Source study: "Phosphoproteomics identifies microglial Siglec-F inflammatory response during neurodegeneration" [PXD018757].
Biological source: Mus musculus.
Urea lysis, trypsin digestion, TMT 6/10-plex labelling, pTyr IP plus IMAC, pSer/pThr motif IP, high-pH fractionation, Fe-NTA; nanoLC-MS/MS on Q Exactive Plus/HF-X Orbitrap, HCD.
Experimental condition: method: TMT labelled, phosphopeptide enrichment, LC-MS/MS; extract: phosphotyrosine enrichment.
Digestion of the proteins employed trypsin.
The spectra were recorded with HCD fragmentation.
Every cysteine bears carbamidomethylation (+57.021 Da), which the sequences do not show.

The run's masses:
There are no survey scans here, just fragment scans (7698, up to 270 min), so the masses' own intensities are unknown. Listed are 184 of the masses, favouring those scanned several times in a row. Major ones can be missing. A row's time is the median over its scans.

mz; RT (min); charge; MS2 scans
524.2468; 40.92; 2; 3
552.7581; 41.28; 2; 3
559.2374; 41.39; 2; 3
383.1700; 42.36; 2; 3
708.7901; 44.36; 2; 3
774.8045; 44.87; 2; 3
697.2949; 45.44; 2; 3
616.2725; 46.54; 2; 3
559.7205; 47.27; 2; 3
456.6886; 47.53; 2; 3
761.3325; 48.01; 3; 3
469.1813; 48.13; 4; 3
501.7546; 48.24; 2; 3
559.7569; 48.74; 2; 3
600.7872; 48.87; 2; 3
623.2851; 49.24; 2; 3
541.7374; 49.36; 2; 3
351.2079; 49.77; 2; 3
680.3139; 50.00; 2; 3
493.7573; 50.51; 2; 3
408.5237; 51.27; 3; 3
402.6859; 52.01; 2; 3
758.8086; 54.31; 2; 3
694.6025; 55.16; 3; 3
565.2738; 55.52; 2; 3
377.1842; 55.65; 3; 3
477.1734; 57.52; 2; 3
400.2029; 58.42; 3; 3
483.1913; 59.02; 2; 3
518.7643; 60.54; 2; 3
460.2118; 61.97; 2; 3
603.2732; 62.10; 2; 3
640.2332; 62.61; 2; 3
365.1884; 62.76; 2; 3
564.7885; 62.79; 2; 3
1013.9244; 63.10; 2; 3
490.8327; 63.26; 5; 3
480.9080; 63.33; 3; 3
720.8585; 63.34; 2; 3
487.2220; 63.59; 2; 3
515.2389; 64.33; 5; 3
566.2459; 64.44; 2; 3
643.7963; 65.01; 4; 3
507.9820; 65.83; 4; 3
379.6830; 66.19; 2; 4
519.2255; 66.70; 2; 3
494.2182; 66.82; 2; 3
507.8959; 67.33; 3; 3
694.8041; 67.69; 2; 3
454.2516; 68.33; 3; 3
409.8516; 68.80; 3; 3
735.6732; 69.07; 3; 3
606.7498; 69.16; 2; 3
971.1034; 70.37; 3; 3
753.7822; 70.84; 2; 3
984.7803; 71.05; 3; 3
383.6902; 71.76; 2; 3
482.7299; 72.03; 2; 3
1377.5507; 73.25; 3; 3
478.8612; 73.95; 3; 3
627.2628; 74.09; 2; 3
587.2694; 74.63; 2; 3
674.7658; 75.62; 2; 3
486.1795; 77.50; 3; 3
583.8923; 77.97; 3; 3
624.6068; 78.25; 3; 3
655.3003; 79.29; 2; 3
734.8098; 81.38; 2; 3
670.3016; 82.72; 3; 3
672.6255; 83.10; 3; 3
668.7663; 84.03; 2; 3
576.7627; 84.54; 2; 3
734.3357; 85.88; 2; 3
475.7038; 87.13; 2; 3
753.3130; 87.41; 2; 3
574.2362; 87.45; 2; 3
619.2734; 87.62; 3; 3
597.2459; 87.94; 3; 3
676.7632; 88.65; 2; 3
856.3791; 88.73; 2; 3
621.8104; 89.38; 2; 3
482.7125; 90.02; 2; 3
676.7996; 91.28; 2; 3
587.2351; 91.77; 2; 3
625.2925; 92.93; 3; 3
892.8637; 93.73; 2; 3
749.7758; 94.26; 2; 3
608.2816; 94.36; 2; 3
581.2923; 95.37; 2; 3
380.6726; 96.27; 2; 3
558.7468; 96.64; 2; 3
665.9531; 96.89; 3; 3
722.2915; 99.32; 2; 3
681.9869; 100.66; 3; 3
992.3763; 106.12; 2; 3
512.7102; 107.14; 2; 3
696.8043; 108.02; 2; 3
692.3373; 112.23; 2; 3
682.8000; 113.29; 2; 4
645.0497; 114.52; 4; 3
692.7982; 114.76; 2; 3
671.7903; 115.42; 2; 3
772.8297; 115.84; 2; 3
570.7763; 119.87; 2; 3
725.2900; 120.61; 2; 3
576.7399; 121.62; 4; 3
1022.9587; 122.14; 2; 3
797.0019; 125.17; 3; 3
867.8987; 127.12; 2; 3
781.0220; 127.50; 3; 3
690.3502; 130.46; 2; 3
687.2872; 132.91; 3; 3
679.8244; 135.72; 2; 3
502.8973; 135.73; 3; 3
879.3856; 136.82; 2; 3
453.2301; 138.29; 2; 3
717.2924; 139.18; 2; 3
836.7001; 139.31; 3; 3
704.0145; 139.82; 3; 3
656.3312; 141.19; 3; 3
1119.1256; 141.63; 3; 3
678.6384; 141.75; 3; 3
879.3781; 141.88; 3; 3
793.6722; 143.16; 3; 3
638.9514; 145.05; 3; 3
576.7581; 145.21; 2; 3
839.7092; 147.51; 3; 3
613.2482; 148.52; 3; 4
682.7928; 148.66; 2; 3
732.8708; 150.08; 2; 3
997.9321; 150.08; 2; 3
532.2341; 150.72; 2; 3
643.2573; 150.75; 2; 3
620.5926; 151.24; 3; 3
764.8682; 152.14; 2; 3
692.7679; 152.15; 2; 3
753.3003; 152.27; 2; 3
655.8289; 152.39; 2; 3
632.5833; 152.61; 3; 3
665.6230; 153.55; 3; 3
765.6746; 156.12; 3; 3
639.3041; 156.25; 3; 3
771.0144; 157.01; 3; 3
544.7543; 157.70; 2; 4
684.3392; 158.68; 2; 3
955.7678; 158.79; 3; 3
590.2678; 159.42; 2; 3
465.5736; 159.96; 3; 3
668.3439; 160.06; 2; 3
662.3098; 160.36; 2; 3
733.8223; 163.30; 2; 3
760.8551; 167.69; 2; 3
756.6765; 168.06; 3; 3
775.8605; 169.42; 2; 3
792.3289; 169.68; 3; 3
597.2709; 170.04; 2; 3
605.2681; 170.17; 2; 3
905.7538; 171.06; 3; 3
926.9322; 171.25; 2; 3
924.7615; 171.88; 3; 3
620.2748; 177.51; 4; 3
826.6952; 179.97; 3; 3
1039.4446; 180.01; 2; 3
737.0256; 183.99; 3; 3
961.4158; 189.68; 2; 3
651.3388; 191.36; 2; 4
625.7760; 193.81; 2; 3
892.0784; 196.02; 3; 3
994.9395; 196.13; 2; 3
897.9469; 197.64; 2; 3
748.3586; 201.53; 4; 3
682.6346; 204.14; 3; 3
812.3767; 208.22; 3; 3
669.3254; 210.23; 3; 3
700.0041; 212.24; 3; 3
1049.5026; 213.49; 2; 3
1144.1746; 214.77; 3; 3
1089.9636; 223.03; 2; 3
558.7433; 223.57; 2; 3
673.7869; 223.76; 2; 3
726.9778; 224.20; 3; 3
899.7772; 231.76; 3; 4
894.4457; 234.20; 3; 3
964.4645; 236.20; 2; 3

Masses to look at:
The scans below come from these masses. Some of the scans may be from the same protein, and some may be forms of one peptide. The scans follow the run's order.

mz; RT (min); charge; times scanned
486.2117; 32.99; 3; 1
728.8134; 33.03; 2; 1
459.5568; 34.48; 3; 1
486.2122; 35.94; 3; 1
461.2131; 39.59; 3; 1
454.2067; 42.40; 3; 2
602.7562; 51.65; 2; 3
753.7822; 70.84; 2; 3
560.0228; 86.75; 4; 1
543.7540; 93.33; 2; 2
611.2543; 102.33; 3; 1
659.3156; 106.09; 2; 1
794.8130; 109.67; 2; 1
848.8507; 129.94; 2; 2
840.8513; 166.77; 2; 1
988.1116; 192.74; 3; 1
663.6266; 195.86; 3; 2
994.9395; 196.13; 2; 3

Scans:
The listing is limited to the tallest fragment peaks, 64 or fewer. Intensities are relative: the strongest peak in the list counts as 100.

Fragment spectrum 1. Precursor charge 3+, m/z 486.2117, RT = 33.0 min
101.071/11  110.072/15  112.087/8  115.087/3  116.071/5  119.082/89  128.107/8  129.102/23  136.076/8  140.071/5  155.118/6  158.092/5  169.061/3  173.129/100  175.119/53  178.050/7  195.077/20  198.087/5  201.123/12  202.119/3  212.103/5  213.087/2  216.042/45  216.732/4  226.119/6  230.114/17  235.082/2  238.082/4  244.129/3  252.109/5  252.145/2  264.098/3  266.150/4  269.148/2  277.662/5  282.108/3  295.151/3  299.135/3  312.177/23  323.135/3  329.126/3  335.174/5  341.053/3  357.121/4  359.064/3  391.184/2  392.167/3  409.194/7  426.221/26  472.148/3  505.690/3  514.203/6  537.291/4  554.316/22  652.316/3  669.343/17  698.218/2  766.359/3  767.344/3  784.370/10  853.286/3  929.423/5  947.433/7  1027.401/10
Ranked matches: {"TQSIY[Phospho]DDKNHR": "highly likely", "TQS[Phospho]IYDDKNHR": "less likely"}
The peaks do not settle the modification site.
Fragment matches for the leading candidate: Q immonium (101.071) | H immonium (110.072) | R-NH3 immonium (112.087) | Y immonium (136.076) | y1-NH3 (158.092) | y1 (175.119) | a2 (202.119) | b2-H2O (212.103) | b2-NH3 (213.087) | Y(ph) immonium (216.042) | b2 (230.114) | y4-NH3++ (269.148) | y4++ (277.662) | y2-NH3 (295.151) | b3-H2O (299.135) | y2 (312.177) | y5++ (335.174) | y3-NH3 (409.194) | y3 (426.221) | internal IY[Phospho]D (472.148) | y7-NH3++ (505.690) | y7++ (514.203) | y4-NH3 (537.291) | y4 (554.316) | y5-NH3 (652.316) | y5 (669.343) | y6-H2O (766.359) | y6-NH3 (767.344) | y6 (784.370) | y7 (1027.401)

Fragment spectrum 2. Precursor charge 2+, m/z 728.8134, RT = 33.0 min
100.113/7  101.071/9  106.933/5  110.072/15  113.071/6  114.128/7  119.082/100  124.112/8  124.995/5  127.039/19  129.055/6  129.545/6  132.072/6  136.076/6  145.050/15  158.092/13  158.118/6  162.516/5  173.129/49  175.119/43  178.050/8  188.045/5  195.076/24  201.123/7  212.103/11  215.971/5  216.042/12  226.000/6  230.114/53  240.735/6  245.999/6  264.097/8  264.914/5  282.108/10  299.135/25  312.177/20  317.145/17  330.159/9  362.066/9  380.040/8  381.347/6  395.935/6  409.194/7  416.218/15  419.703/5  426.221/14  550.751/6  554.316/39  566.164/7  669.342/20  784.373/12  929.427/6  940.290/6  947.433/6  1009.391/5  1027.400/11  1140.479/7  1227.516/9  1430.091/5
Same neutral mass as scan 1, in a different charge state and at about the same time. The peaks in common include that scan's b2, y1, y2, y3, y4, y5, y6 and y7.
Ranked matches: {"TQSIY[Phospho]DDKNHR": "almost certain"}
Fragment matches: Q immonium (101.071) | H immonium (110.072) | Y immonium (136.076) | y1-NH3 (158.092) | internal SI-CO (173.129) | y1 (175.119) | internal SI (201.123) | b2-H2O (212.103) | Y(ph) immonium (216.042) | b2 (230.114) | b3-H2O (299.135) | y2 (312.177) | b3 (317.145) | y3-NH3 (409.194) | y3 (426.221) | y4 (554.316) | y5 (669.342) | y6 (784.373) | y7-H2O (1009.391) | y7 (1027.400) | y8 (1140.479) | y9 (1227.516)

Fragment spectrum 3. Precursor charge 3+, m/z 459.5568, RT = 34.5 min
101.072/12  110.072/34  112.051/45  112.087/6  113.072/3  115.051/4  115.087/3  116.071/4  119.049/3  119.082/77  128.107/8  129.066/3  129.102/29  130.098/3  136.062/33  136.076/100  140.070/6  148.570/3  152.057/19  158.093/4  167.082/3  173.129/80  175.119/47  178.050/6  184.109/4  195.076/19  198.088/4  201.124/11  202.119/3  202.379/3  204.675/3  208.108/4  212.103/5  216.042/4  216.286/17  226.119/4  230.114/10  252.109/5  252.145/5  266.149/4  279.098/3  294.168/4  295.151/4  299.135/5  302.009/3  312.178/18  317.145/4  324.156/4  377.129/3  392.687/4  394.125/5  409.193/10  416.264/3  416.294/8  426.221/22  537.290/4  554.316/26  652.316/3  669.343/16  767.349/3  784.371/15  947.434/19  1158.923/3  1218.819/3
Against scan 2, this peptide measures about 79.96 Da lighter. Shared peaks include that scan's b2, b3, y1, y2, y3, y4, y5 and y6. Shifted by that mass: that scan's y7 to 947.434.
Ranked matches: {"TQSIYDDKNHR": "almost certain"}
Fragment matches: Q immonium (101.072) | H immonium (110.072) | R-NH3 immonium (112.087) | Y immonium (136.076) | y1-NH3 (158.093) | internal SI-CO (173.129) | y1 (175.119) | internal SI (201.124) | a2 (202.119) | b2-H2O (212.103) | b2 (230.114) | internal NH (252.109) | internal YD (279.098) | y2-H2O (294.168) | y2-NH3 (295.151) | b3-H2O (299.135) | y2 (312.178) | b3 (317.145) | y6++ (392.687) | internal YDD (394.125) | y3-NH3 (409.193) | y3 (426.221) | y4-NH3 (537.290) | y4 (554.316) | y5-NH3 (652.316) | y5 (669.343) | y6-NH3 (767.349) | y6 (784.371) | y7 (947.434)

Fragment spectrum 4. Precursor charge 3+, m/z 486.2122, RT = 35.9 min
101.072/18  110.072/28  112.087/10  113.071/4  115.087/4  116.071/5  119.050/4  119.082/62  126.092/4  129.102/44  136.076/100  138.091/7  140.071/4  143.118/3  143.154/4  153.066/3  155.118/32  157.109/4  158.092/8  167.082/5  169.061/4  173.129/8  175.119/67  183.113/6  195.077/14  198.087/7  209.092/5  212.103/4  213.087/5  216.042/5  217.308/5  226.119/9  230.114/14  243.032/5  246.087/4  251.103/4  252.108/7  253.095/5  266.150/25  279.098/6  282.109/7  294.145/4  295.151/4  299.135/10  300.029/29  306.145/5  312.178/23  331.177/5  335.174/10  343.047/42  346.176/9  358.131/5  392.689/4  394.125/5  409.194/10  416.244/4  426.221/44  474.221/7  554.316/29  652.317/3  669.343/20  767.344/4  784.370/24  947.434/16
The same precursor as scan 1, but 3 min later. A modification may sit on another residue here, which would move the fragments between the two sites. The peaks in common include that scan's b2, y1, y2, y3, y4, y5, y5++ and y6.
Ranked matches: {"TQS[Phospho]IYDDKNHR": "almost certain"}
Fragment matches: Q immonium (101.072) | H immonium (110.072) | R-NH3 immonium (112.087) | Y immonium (136.076) | y1-H2O (157.109) | y1-NH3 (158.092) | y1 (175.119) | b2-H2O (212.103) | b2-NH3 (213.087) | b2 (230.114) | internal YD-CO (251.103) | internal NH (252.108) | internal YD (279.098) | y2-NH3 (295.151) | b3-H3PO4 (299.135) | y2 (312.178) | y5++ (335.174) | y6++ (392.689) | internal YDD (394.125) | y3-NH3 (409.194) | y3 (426.221) | y7++ (474.221) | y4 (554.316) | y5-NH3 (652.317) | y5 (669.343) | y6-NH3 (767.344) | y6 (784.370) | y7 (947.434)

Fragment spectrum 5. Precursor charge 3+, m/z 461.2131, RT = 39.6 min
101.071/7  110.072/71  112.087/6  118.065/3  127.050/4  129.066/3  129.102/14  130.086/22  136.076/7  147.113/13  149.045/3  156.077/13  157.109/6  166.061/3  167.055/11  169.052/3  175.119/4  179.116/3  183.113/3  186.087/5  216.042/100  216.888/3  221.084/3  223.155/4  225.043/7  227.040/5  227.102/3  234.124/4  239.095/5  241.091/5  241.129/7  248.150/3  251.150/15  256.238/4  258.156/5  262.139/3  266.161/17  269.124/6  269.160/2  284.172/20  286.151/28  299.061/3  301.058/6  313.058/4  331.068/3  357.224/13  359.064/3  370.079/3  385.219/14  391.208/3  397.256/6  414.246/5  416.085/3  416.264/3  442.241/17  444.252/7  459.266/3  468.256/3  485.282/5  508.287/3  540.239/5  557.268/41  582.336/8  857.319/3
Ranked matches: {"REVGDY[Phospho]GQLHK": "almost certain"}
Fragment matches: Q immonium (101.071) | H immonium (110.072) | R-NH3 immonium (112.087) | y1-H2O (129.102) | y1-NH3 (130.086) | Y immonium (136.076) | y1 (147.113) | internal GQ (186.087) | Y(ph) immonium (216.042) | internal LH-CO (223.155) | internal LH (251.150) | a2 (258.156) | y2-H2O (266.161) | b2-NH3 (269.124) | y2 (284.172) | b2 (286.151) | internal Y[Phospho]G (301.058) | internal DY[Phospho]-CO (331.068) | a3 (357.224) | internal DY[Phospho] (359.064) | b3 (385.219) | y3 (397.256) | a4 (414.246) | internal GDY[Phospho] (416.085) | b4 (442.241) | y4-NH3 (508.287) | b5-NH3 (540.239) | b5 (557.268) | y5 (582.336) | b7 (857.319)

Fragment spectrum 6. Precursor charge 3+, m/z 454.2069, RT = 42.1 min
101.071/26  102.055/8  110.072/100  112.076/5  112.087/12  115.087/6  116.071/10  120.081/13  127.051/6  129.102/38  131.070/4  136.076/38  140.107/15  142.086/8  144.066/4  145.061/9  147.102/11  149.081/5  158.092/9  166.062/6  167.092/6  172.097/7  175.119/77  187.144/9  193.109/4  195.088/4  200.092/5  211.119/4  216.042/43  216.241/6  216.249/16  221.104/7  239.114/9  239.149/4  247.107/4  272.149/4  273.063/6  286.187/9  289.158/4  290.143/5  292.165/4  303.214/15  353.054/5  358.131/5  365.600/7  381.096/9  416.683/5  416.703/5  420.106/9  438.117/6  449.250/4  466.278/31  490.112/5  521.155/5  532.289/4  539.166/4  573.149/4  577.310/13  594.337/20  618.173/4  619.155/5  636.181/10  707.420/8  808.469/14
Ranked matches: {"DGY[Phospho]HTLQYKR": "almost certain"}
Fragment matches: Q immonium (101.071) | H immonium (110.072) | R-NH3 immonium (112.087) | Y immonium (136.076) | a2 (145.061) | y1-NH3 (158.092) | y1 (175.119) | internal HT-CO (211.119) | Y(ph) immonium (216.042) | internal HT-H2O (221.104) | internal HT (239.114) | y2-NH3 (286.187) | y4-NH3++ (289.158) | internal YK (292.165) | y2 (303.214) | internal Y[Phospho]H (381.096) | internal GY[Phospho]H (438.117) | y3-NH3 (449.250) | y3 (466.278) | internal GY[Phospho]HT (539.166) | y4-NH3 (577.310) | y4 (594.337) | b5-H2O (636.181) | y5 (707.420) | y6 (808.469)

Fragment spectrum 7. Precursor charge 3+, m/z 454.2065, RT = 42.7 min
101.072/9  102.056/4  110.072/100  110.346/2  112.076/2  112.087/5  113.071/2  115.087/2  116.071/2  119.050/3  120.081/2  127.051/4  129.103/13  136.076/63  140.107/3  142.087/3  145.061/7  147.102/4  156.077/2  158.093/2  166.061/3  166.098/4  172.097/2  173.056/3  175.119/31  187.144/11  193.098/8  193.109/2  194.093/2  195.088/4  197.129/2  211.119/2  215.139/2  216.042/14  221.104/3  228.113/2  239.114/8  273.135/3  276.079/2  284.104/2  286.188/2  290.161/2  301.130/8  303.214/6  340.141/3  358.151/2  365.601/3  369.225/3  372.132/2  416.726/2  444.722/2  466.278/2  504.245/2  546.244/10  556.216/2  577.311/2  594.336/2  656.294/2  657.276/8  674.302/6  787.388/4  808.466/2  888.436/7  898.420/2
Ranked matches: {"DGYHTLQY[Phospho]KR": "almost certain"}
Fragment matches: Q immonium (101.072) | H immonium (110.072) | R-NH3 immonium (112.087) | Y immonium (136.076) | a2 (145.061) | y1-NH3 (158.093) | b2 (173.056) | y1 (175.119) | internal TL-CO (187.144) | internal TL-H2O (197.129) | internal HT-CO (211.119) | internal TL (215.139) | Y(ph) immonium (216.042) | internal HT-H2O (221.104) | internal HT (239.114) | internal YH-CO (273.135) | y2-NH3 (286.188) | internal YH (301.130) | y2 (303.214) | internal GYH (358.151) | internal Y[Phospho]K (372.132) | y6++ (444.722) | y7-H2O++ (504.245) | y3 (546.244) | b5-H2O (556.216) | y4-H2O (656.294) | y4-NH3 (657.276) | y4 (674.302) | y5 (787.388) | y6 (888.436)

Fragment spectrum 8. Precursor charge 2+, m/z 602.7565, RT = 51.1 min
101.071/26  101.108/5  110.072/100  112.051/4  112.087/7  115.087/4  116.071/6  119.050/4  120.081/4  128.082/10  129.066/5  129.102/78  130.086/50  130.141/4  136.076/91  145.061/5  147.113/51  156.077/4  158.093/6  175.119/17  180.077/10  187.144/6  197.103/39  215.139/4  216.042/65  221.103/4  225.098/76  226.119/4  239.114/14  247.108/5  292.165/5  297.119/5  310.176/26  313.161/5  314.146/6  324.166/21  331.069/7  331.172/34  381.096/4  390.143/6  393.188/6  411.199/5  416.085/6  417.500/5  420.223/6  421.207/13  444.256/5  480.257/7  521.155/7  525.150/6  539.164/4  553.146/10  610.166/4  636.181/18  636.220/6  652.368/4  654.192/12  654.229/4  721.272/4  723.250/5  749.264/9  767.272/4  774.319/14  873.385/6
Relative to scan 6, this peptide measures about 156.10 Da lighter. Moved by the same mass: scan 6's y2 to 147.113 (y1 here), y3 to 310.176 (y2 here), y6 to 652.368 (y5 here).
Ranked matches: {"DGY[Phospho]HTLQYK": "almost certain"}
Fragment matches: Q immonium (101.071) | K immonium (101.108) | H immonium (110.072) | y1-H2O (129.102) | y1-NH3 (130.086) | Y immonium (136.076) | a2 (145.061) | y1 (147.113) | Y(ph) immonium (216.042) | y2-H2O (292.165) | y2 (310.176) | b3 (416.085) | y3-H2O (420.223) | y3-NH3 (421.207) | internal HTLQ (480.257) | a4 (525.150) | internal GY[Phospho]HT (539.164) | b4 (553.146) | b5-H2O (636.181) | y5 (652.368) | b5 (654.192) | b6-H2O (749.264) | b6 (767.272)

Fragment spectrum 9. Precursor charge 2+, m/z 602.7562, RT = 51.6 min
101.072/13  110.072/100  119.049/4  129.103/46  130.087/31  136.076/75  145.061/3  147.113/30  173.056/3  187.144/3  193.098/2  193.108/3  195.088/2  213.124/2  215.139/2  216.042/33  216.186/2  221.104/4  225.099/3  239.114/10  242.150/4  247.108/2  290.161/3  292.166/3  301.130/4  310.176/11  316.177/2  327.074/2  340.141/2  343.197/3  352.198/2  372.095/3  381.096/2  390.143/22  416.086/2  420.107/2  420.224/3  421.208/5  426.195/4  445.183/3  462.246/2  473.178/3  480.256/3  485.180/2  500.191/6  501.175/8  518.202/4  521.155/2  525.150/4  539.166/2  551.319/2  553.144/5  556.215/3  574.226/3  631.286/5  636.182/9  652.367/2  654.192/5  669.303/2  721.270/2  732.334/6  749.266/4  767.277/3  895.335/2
The same precursor as scan 8. Recurring here: that scan's b3, b4, b5, b6, y1, y2 and y5.
Ranked matches: {"DGY[Phospho]HTLQYK": "almost certain"}
Fragment matches: Q immonium (101.072) | H immonium (110.072) | y1-H2O (129.103) | y1-NH3 (130.087) | Y immonium (136.076) | a2 (145.061) | y1 (147.113) | b2 (173.056) | internal TL-CO (187.144) | internal TL (215.139) | Y(ph) immonium (216.042) | internal HT-H2O (221.104) | internal HT (239.114) | internal LQ (242.150) | y2-H2O (292.166) | y2 (310.176) | internal TLQ (343.197) | internal HTL (352.198) | internal Y[Phospho]H (381.096) | b3 (416.086) | y3-H2O (420.224) | y3-NH3 (421.208) | internal HTLQ (480.256) | a4 (525.150) | internal GY[Phospho]HT (539.166) | y4 (551.319) | b4 (553.144) | b5-H2O (636.182) | y5 (652.367) | b5 (654.192) | b6-H2O (749.266) | b6 (767.277) | b7 (895.335)

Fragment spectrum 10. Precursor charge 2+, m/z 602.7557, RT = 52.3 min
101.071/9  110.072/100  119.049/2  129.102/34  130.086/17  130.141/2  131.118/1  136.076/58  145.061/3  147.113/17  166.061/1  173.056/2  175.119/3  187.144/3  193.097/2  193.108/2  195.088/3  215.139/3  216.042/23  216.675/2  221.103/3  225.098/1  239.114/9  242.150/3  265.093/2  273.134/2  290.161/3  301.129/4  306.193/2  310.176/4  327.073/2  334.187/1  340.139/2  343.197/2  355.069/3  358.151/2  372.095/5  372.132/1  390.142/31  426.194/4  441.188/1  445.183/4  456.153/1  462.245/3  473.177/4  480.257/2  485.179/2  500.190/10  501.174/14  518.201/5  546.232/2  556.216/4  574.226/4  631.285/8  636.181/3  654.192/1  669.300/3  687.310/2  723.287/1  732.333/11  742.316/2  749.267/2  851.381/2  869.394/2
Compared with scan 7, the neutral mass is about 156.10 Da lighter. The peaks in common include that scan's b2. Moved by the same mass: scan 7's y2 to 147.113 (y1 here), y3 to 390.142 (y2 here), y4 to 518.201 (y3 here), y5 to 631.285 (y4 here), y6 to 732.333 (y5 here).
Ranked matches: {"DGYHTLQY[Phospho]K": "almost certain"}
Fragment matches: Q immonium (101.071) | H immonium (110.072) | y1-H2O (129.102) | y1-NH3 (130.086) | Y immonium (136.076) | a2 (145.061) | y1 (147.113) | b2 (173.056) | internal TL-CO (187.144) | internal TL (215.139) | Y(ph) immonium (216.042) | internal HT-H2O (221.103) | internal HT (239.114) | internal LQ (242.150) | internal YH-CO (273.134) | internal YH (301.129) | internal TLQ (343.197) | internal GYH (358.151) | internal QY[Phospho] (372.095) | y2-H2O (372.132) | y2 (390.142) | y6-H2O++ (426.194) | a4 (445.183) | b4 (473.177) | internal HTLQ (480.257) | internal LQY[Phospho] (485.179) | y3-H2O (500.190) | y3-NH3 (501.174) | y3 (518.201) | a5 (546.232) | b5-H2O (556.216) | b5 (574.226) | y4 (631.285) | b6-H2O (669.300) | b6 (687.310) | y5 (732.333) | y6-H2O (851.381) | y6 (869.394)

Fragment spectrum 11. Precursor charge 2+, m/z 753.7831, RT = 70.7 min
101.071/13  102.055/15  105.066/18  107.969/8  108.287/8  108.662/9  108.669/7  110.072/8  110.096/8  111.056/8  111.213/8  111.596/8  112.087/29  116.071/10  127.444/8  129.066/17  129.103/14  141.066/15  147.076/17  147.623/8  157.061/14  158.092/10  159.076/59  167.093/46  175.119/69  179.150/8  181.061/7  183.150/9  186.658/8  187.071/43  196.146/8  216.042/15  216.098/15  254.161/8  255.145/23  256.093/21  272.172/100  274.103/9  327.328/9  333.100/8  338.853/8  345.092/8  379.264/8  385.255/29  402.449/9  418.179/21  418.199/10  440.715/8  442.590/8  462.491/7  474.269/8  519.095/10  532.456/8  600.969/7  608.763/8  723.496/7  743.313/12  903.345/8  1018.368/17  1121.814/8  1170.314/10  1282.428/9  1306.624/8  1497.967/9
Ranked matches: {"DASSQDCY[Phospho]DIPR": "almost certain"}
Fragment matches: Q immonium (101.071) | R-NH3 immonium (112.087) | y1-NH3 (158.092) | a2 (159.076) | y1 (175.119) | b2 (187.071) | Y(ph) immonium (216.042) | internal SQ (216.098) | y2-H2O (254.161) | y2-NH3 (255.145) | b3-H2O (256.093) | y2 (272.172) | b3 (274.103) | y3 (385.255) | internal DCY[Phospho] (519.095) | y5 (743.313) | y6 (903.345) | y7 (1018.368)

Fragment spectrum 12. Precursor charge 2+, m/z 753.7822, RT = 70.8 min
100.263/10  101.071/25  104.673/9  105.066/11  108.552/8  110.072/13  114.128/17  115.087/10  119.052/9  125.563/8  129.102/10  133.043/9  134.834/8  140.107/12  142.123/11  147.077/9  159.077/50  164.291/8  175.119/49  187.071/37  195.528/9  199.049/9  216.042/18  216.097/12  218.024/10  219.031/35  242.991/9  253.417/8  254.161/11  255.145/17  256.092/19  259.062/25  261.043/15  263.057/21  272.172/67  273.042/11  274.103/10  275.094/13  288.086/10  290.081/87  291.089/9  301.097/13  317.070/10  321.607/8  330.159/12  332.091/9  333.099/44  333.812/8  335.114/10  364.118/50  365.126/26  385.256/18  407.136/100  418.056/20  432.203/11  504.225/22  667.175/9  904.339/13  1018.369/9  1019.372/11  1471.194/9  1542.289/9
Same precursor as scan 11 and at about the same time. Recurring here: scan 11's b2, b3, y1, y2, y3 and y7.
Ranked matches: {"DASSQDCY[Phospho]DIPR": "highly likely"}
Fragment matches: Q immonium (101.071) | C(cam) immonium (133.043) | a2 (159.077) | y1 (175.119) | b2 (187.071) | Y(ph) immonium (216.042) | y2-H2O (254.161) | y2-NH3 (255.145) | b3-H2O (256.092) | y2 (272.172) | b3 (274.103) | y3 (385.256) | y7 (1018.369)

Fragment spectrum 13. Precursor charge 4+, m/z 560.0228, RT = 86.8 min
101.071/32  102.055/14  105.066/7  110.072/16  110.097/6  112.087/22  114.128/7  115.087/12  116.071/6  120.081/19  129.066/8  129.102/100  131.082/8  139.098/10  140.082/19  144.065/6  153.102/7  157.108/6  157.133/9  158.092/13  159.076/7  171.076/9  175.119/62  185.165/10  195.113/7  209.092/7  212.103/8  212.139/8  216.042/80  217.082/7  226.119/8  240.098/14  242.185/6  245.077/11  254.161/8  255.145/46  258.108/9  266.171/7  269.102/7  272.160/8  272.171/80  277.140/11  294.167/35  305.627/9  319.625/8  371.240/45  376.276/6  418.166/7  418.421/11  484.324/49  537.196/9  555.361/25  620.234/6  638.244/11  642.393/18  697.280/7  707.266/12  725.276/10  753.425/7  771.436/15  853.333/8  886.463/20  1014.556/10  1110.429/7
Ranked matches: {"RHY[Phospho]TSQQELKDESALVPR": "almost certain"}
Fragment matches: Q immonium (101.071) | E immonium (102.055) | H immonium (110.072) | R-NH3 immonium (112.087) | internal SA-CO (131.082) | y1-H2O (157.108) | y1-NH3 (158.092) | internal SA (159.076) | y1 (175.119) | Y(ph) immonium (216.042) | internal ES (217.082) | internal QE-H2O (240.098) | internal LK (242.185) | internal DE (245.077) | y2-H2O (254.161) | y2-NH3 (255.145) | internal QE (258.108) | a2 (266.171) | b3++ (269.102) | internal SAL (272.160) | y2 (272.171) | b2-NH3 (277.140) | b2 (294.167) | b4++ (319.625) | y3 (371.240) | b6-H2O++ (418.166) | y4 (484.324) | b3 (537.196) | y5 (555.361) | b4-H2O (620.234) | b4 (638.244) | y6 (642.393) | a5 (697.280) | b5-H2O (707.266) | b5 (725.276) | y7-H2O (753.425) | y7 (771.436) | b6 (853.333) | y8 (886.463) | y9 (1014.556) | b8 (1110.429)

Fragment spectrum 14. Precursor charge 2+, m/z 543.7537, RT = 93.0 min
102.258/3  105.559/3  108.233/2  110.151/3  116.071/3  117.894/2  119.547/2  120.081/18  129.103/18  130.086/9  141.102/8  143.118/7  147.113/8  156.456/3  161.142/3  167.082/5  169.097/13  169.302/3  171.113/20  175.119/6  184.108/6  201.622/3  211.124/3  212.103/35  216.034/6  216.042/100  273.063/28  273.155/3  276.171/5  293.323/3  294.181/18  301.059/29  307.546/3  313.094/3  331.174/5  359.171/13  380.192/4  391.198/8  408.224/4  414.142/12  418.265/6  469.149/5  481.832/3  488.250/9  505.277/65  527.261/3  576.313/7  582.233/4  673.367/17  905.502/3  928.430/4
Ranked matches: {"IGY[Phospho]PAPNFK": "almost certain"}
Fragment matches: F immonium (120.081) | y1-H2O (129.103) | y1-NH3 (130.086) | a2 (143.118) | y1 (147.113) | b2 (171.113) | Y(ph) immonium (216.042) | y2-H2O (276.171) | y2 (294.181) | internal PNF (359.171) | internal PAPN (380.192) | y3-NH3 (391.198) | y3 (408.224) | b3 (414.142) | internal GY[Phospho]PA (469.149) | y4-NH3 (488.250) | y4 (505.277) | internal PAPNF (527.261) | y5 (576.313) | b5 (582.233) | y6 (673.367)

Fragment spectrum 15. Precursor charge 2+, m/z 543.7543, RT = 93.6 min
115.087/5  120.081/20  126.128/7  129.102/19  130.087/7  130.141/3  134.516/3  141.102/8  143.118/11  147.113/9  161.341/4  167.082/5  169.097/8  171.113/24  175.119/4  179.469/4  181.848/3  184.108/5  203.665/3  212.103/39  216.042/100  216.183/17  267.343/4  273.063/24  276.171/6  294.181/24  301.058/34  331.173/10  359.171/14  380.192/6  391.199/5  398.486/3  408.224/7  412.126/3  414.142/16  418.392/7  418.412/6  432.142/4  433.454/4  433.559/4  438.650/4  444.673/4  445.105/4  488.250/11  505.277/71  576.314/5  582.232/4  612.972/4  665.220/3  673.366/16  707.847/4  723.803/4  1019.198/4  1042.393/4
The same precursor as scan 14. Shared peaks include scan 14's b3, b5, y1, y2, y3, y4, y5 and y6.
Ranked matches: {"IGY[Phospho]PAPNFK": "almost certain"}
Fragment matches: F immonium (120.081) | y1-H2O (129.102) | y1-NH3 (130.087) | a2 (143.118) | y1 (147.113) | b2 (171.113) | Y(ph) immonium (216.042) | y2-H2O (276.171) | y2 (294.181) | internal PNF (359.171) | internal PAPN (380.192) | y3-NH3 (391.199) | y3 (408.224) | internal Y[Phospho]PA (412.126) | b3 (414.142) | y4-NH3 (488.250) | y4 (505.277) | y5 (576.314) | b5 (582.232) | y6 (673.366)

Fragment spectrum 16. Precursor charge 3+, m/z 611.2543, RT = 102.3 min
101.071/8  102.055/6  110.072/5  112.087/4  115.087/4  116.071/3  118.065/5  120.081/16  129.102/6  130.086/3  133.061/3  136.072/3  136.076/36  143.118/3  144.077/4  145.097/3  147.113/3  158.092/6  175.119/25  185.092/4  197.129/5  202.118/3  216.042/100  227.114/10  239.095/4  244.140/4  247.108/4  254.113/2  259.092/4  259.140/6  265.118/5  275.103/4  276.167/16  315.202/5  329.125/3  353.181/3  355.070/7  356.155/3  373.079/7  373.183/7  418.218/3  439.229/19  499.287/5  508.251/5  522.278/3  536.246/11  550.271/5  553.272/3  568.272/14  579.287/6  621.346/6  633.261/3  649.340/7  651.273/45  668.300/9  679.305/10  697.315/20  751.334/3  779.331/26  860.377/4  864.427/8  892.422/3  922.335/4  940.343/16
Ranked matches: {"SREYDQLY[Phospho]EEYTR": "almost certain"}
Fragment matches: Q immonium (101.071) | E immonium (102.055) | R-NH3 immonium (112.087) | Y immonium (136.076) | y1-NH3 (158.092) | y1 (175.119) | Y(ph) immonium (216.042) | b2-NH3 (227.114) | b2 (244.140) | internal YT-H2O (247.108) | internal EE (259.092) | y2-NH3 (259.140) | internal YT (265.118) | y2 (276.167) | internal Y[Phospho]E-H2O (355.070) | b3-NH3 (356.155) | internal Y[Phospho]E (373.079) | b3 (373.183) | y3 (439.229) | a4 (508.251) | b4 (536.246) | y4 (568.272) | b5-H2O (633.261) | b5 (651.273) | y5-H2O (679.305) | y5 (697.315) | a6 (751.334) | b6 (779.331) | b7 (892.422) | y6-H2O (922.335) | y6 (940.343)

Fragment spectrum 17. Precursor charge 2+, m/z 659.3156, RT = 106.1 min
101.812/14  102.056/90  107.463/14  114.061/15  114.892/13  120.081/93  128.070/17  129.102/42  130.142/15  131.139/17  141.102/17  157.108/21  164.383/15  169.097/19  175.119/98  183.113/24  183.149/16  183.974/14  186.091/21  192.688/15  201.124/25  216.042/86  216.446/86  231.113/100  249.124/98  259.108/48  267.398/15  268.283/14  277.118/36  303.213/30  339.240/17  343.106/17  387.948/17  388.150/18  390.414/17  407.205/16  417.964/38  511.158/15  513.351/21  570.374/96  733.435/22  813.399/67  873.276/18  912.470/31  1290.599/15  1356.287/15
Ranked matches: {"EFEVY[Phospho]GPIKR": "almost certain"}
Fragment matches: a1 (102.056) | F immonium (120.081) | y1-H2O (157.108) | y1 (175.119) | Y(ph) immonium (216.042) | a2 (249.124) | b2-H2O (259.108) | b2 (277.118) | y2 (303.213) | internal PIK (339.240) | internal VY[Phospho] (343.106) | b3-H2O (388.150) | y6++ (407.205) | y4 (513.351) | y5 (570.374) | y6 (813.399) | y7 (912.470)

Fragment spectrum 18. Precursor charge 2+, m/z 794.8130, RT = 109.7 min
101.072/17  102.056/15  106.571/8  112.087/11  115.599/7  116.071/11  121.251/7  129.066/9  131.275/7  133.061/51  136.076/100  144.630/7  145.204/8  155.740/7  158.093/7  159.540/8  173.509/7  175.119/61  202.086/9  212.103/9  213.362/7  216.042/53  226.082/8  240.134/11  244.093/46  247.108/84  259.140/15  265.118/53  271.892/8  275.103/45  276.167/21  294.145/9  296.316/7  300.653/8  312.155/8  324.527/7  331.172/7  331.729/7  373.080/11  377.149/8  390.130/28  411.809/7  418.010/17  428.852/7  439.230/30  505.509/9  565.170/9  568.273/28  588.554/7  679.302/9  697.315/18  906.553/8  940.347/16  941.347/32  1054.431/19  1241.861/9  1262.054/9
Against scan 16, the neutral mass is about 243.13 Da lighter. Shared peaks include that scan's y1, y2, y3, y4, y5 and y6.
Ranked matches: {"EYDQLY[Phospho]EEYTR": "almost certain"}
Fragment matches: Q immonium (101.072) | a1 (102.056) | R-NH3 immonium (112.087) | Y immonium (136.076) | y1-NH3 (158.093) | y1 (175.119) | Y(ph) immonium (216.042) | internal DQ (244.093) | y2-NH3 (259.140) | a2 (265.118) | b2-H2O (275.103) | y2 (276.167) | internal Y[Phospho]E (373.080) | b3-H2O (390.130) | y3 (439.230) | y4 (568.273) | y5-H2O (679.302) | y5 (697.315) | y6 (940.347)

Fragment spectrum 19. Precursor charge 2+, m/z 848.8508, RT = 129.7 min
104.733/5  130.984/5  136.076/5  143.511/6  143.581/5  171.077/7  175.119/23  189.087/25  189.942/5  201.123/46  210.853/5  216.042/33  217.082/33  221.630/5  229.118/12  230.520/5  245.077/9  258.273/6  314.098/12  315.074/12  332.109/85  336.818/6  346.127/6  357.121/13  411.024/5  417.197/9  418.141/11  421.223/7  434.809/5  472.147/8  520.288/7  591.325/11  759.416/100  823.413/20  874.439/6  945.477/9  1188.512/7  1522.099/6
Ranked matches: {"SEDIY[Phospho]ADPAAYVM[Oxidation]R": "highly likely"}
Fragment matches: Y immonium (136.076) | y1 (175.119) | a2 (189.087) | Y(ph) immonium (216.042) | b2 (217.082) | b3-H2O (314.098) | b3 (332.109) | y3 (421.223) | internal DIY[Phospho] (472.147) | y4-CH4SO (520.288) | y5-CH4SO (591.325) | y7-CH4SO (759.416) | y7 (823.413) | y8-CH4SO (874.439) | y9-CH4SO (945.477) | y10-CH4SO (1188.512)

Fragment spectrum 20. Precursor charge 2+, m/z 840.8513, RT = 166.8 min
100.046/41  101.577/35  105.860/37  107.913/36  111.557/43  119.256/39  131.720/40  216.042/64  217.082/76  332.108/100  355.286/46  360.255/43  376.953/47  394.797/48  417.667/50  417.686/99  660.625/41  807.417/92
Against scan 19, the neutral mass is about 16.00 Da lighter. Shared peaks include that scan's b2 and b3. Moved by the same mass: that scan's y7 to 807.417.
Ranked matches: {"SEDIY[Phospho]ADPAAYVMR": "about even"}
Fragment matches: Y(ph) immonium (216.042) | b2 (217.082) | b3 (332.108) | y7 (807.417)

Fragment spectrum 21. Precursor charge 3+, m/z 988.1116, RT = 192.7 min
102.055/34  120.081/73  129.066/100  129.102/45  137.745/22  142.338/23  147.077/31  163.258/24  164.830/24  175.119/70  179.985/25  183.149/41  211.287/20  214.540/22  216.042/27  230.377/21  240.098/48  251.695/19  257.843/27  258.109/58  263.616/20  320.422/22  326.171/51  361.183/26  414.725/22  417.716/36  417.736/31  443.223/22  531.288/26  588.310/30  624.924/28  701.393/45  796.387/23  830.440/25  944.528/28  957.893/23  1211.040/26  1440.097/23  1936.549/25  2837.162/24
Ranked matches: {"EQPLDEEM[Oxidation]KEAFQNAY[Phospho]LELGGLGER": "highly likely"}
Fragment matches: a1 (102.055) | F immonium (120.081) | y1 (175.119) | Y(ph) immonium (216.042) | b2-H2O (240.098) | b2 (258.109) | internal PLD (326.171) | y3 (361.183) | y5 (531.288) | y6 (588.310) | y7 (701.393) | y8 (830.440)

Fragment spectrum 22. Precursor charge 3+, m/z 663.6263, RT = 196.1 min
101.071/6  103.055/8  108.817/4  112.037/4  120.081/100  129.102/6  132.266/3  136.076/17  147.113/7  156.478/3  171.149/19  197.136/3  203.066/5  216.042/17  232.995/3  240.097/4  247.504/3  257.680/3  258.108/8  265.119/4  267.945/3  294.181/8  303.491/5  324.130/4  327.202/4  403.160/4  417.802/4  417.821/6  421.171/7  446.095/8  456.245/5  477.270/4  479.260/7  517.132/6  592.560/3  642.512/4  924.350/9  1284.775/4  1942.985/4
Ranked matches: {"VVQEYIDAFSDY[Phospho]ANFK": "more likely than not", "VVQEYIDAFS[Phospho]DYANFK": "less likely"}
The peaks do not settle the modification site.
Fragment matches for the leading candidate: Q immonium (101.071) | F immonium (120.081) | y1-H2O (129.102) | Y immonium (136.076) | y1 (147.113) | a2 (171.149) | internal SD (203.066) | Y(ph) immonium (216.042) | internal QE-H2O (240.097) | internal QE (258.108) | y2 (294.181) | b3 (327.202) | internal QEY-H2O (403.160) | internal QEY (421.171) | internal SDY[Phospho] (446.095) | b4 (456.245) | y4 (479.260) | internal SDY[Phospho]A (517.132) | y7 (924.350)

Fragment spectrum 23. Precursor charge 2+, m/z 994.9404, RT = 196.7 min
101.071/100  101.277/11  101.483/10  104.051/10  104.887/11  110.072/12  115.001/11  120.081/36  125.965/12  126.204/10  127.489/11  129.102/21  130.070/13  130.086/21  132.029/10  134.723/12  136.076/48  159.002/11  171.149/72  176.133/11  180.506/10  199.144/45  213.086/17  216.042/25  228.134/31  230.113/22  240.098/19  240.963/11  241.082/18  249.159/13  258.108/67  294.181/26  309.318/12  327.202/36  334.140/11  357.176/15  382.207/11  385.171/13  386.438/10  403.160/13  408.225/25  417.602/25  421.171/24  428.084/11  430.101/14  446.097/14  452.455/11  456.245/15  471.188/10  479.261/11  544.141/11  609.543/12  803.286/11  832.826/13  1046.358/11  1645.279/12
Ranked matches: {"VVQEYIDAFS[Phospho]DYANFK": "about even", "VVQEYIDAFSDY[Phospho]ANFK": "less likely", "VVQEY[Phospho]IDAFSDYANFK": "less likely"}
The peaks do not settle the modification site.
Fragment matches for the leading candidate: Q immonium (101.071) | F immonium (120.081) | y1-H2O (129.102) | y1-NH3 (130.086) | Y immonium (136.076) | a2 (171.149) | b2 (199.144) | y2 (294.181) | b3 (327.202) | internal DAF (334.140) | internal VQE (357.176) | internal QEY-H2O (403.160) | y3 (408.225) | internal QEY (421.171) | internal S[Phospho]DY-H2O (428.084) | internal FS[Phospho]D (430.101) | internal S[Phospho]DY (446.097) | b4 (456.245) | y4 (479.261)

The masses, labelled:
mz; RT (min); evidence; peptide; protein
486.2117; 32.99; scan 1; TQSIY[Phospho]DDKNHR (site uncertain); Slc1a2
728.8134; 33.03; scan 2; TQSIY[Phospho]DDKNHR; Slc1a2
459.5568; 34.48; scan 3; TQSIYDDKNHR; Slc1a2
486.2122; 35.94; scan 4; TQS[Phospho]IYDDKNHR; Slc1a2
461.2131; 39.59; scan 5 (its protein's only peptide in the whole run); REVGDY[Phospho]GQLHK; Jak2 (rests on one peptide)
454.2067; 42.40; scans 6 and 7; DGYHTLQY[Phospho]KR; Dlgap1
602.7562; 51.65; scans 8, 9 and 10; DGYHTLQY[Phospho]K; Dlgap1
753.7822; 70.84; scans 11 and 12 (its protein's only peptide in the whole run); DASSQDCY[Phospho]DIPR; Gab1 (rests on one peptide)
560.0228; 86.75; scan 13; RHY[Phospho]TSQQELKDESALVPR; Dlgap1
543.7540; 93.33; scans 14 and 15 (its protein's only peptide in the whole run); IGY[Phospho]PAPNFK; Prdx1 (rests on one peptide)
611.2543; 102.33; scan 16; SREYDQLY[Phospho]EEYTR; Pik3r2
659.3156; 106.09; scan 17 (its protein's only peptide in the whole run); EFEVY[Phospho]GPIKR; Snrnp70 (rests on one peptide)
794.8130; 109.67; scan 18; EYDQLY[Phospho]EEYTR; Pik3r2
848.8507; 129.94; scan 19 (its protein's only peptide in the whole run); SEDIY[Phospho]ADPAAYVM[Oxidation]R; Plekha6 (rests on one peptide)
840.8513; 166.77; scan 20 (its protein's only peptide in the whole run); SEDIY[Phospho]ADPAAYVMR (uncertain); Plekha6, if the peptide is right (rests on one peptide)
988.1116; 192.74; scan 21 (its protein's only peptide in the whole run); EQPLDEEM[Oxidation]KEAFQNAY[Phospho]LELGGLGER; Atp1a3 (rests on one peptide)
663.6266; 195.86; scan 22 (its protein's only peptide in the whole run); VVQEYIDAFSDY[Phospho]ANFK (site uncertain); Ptpra (rests on one peptide)
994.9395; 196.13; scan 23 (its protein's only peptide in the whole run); VVQEYIDAFS[Phospho]DYANFK (site uncertain); Ptpra (rests on one peptide)

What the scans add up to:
- Scans 6, 7, 8, 9, 10 and 13: 3 peptides of Disks large-associated protein 1 (Dlgap1, Q9D415). These scans cover residues 73-90 and 116-125 of its 992 residues.
- Scans 16 and 18: 2 peptides of Phosphatidylinositol 3-kinase regulatory subunit beta (Pik3r2, O08908). These scans cover residues 451-463 of its 722 residues.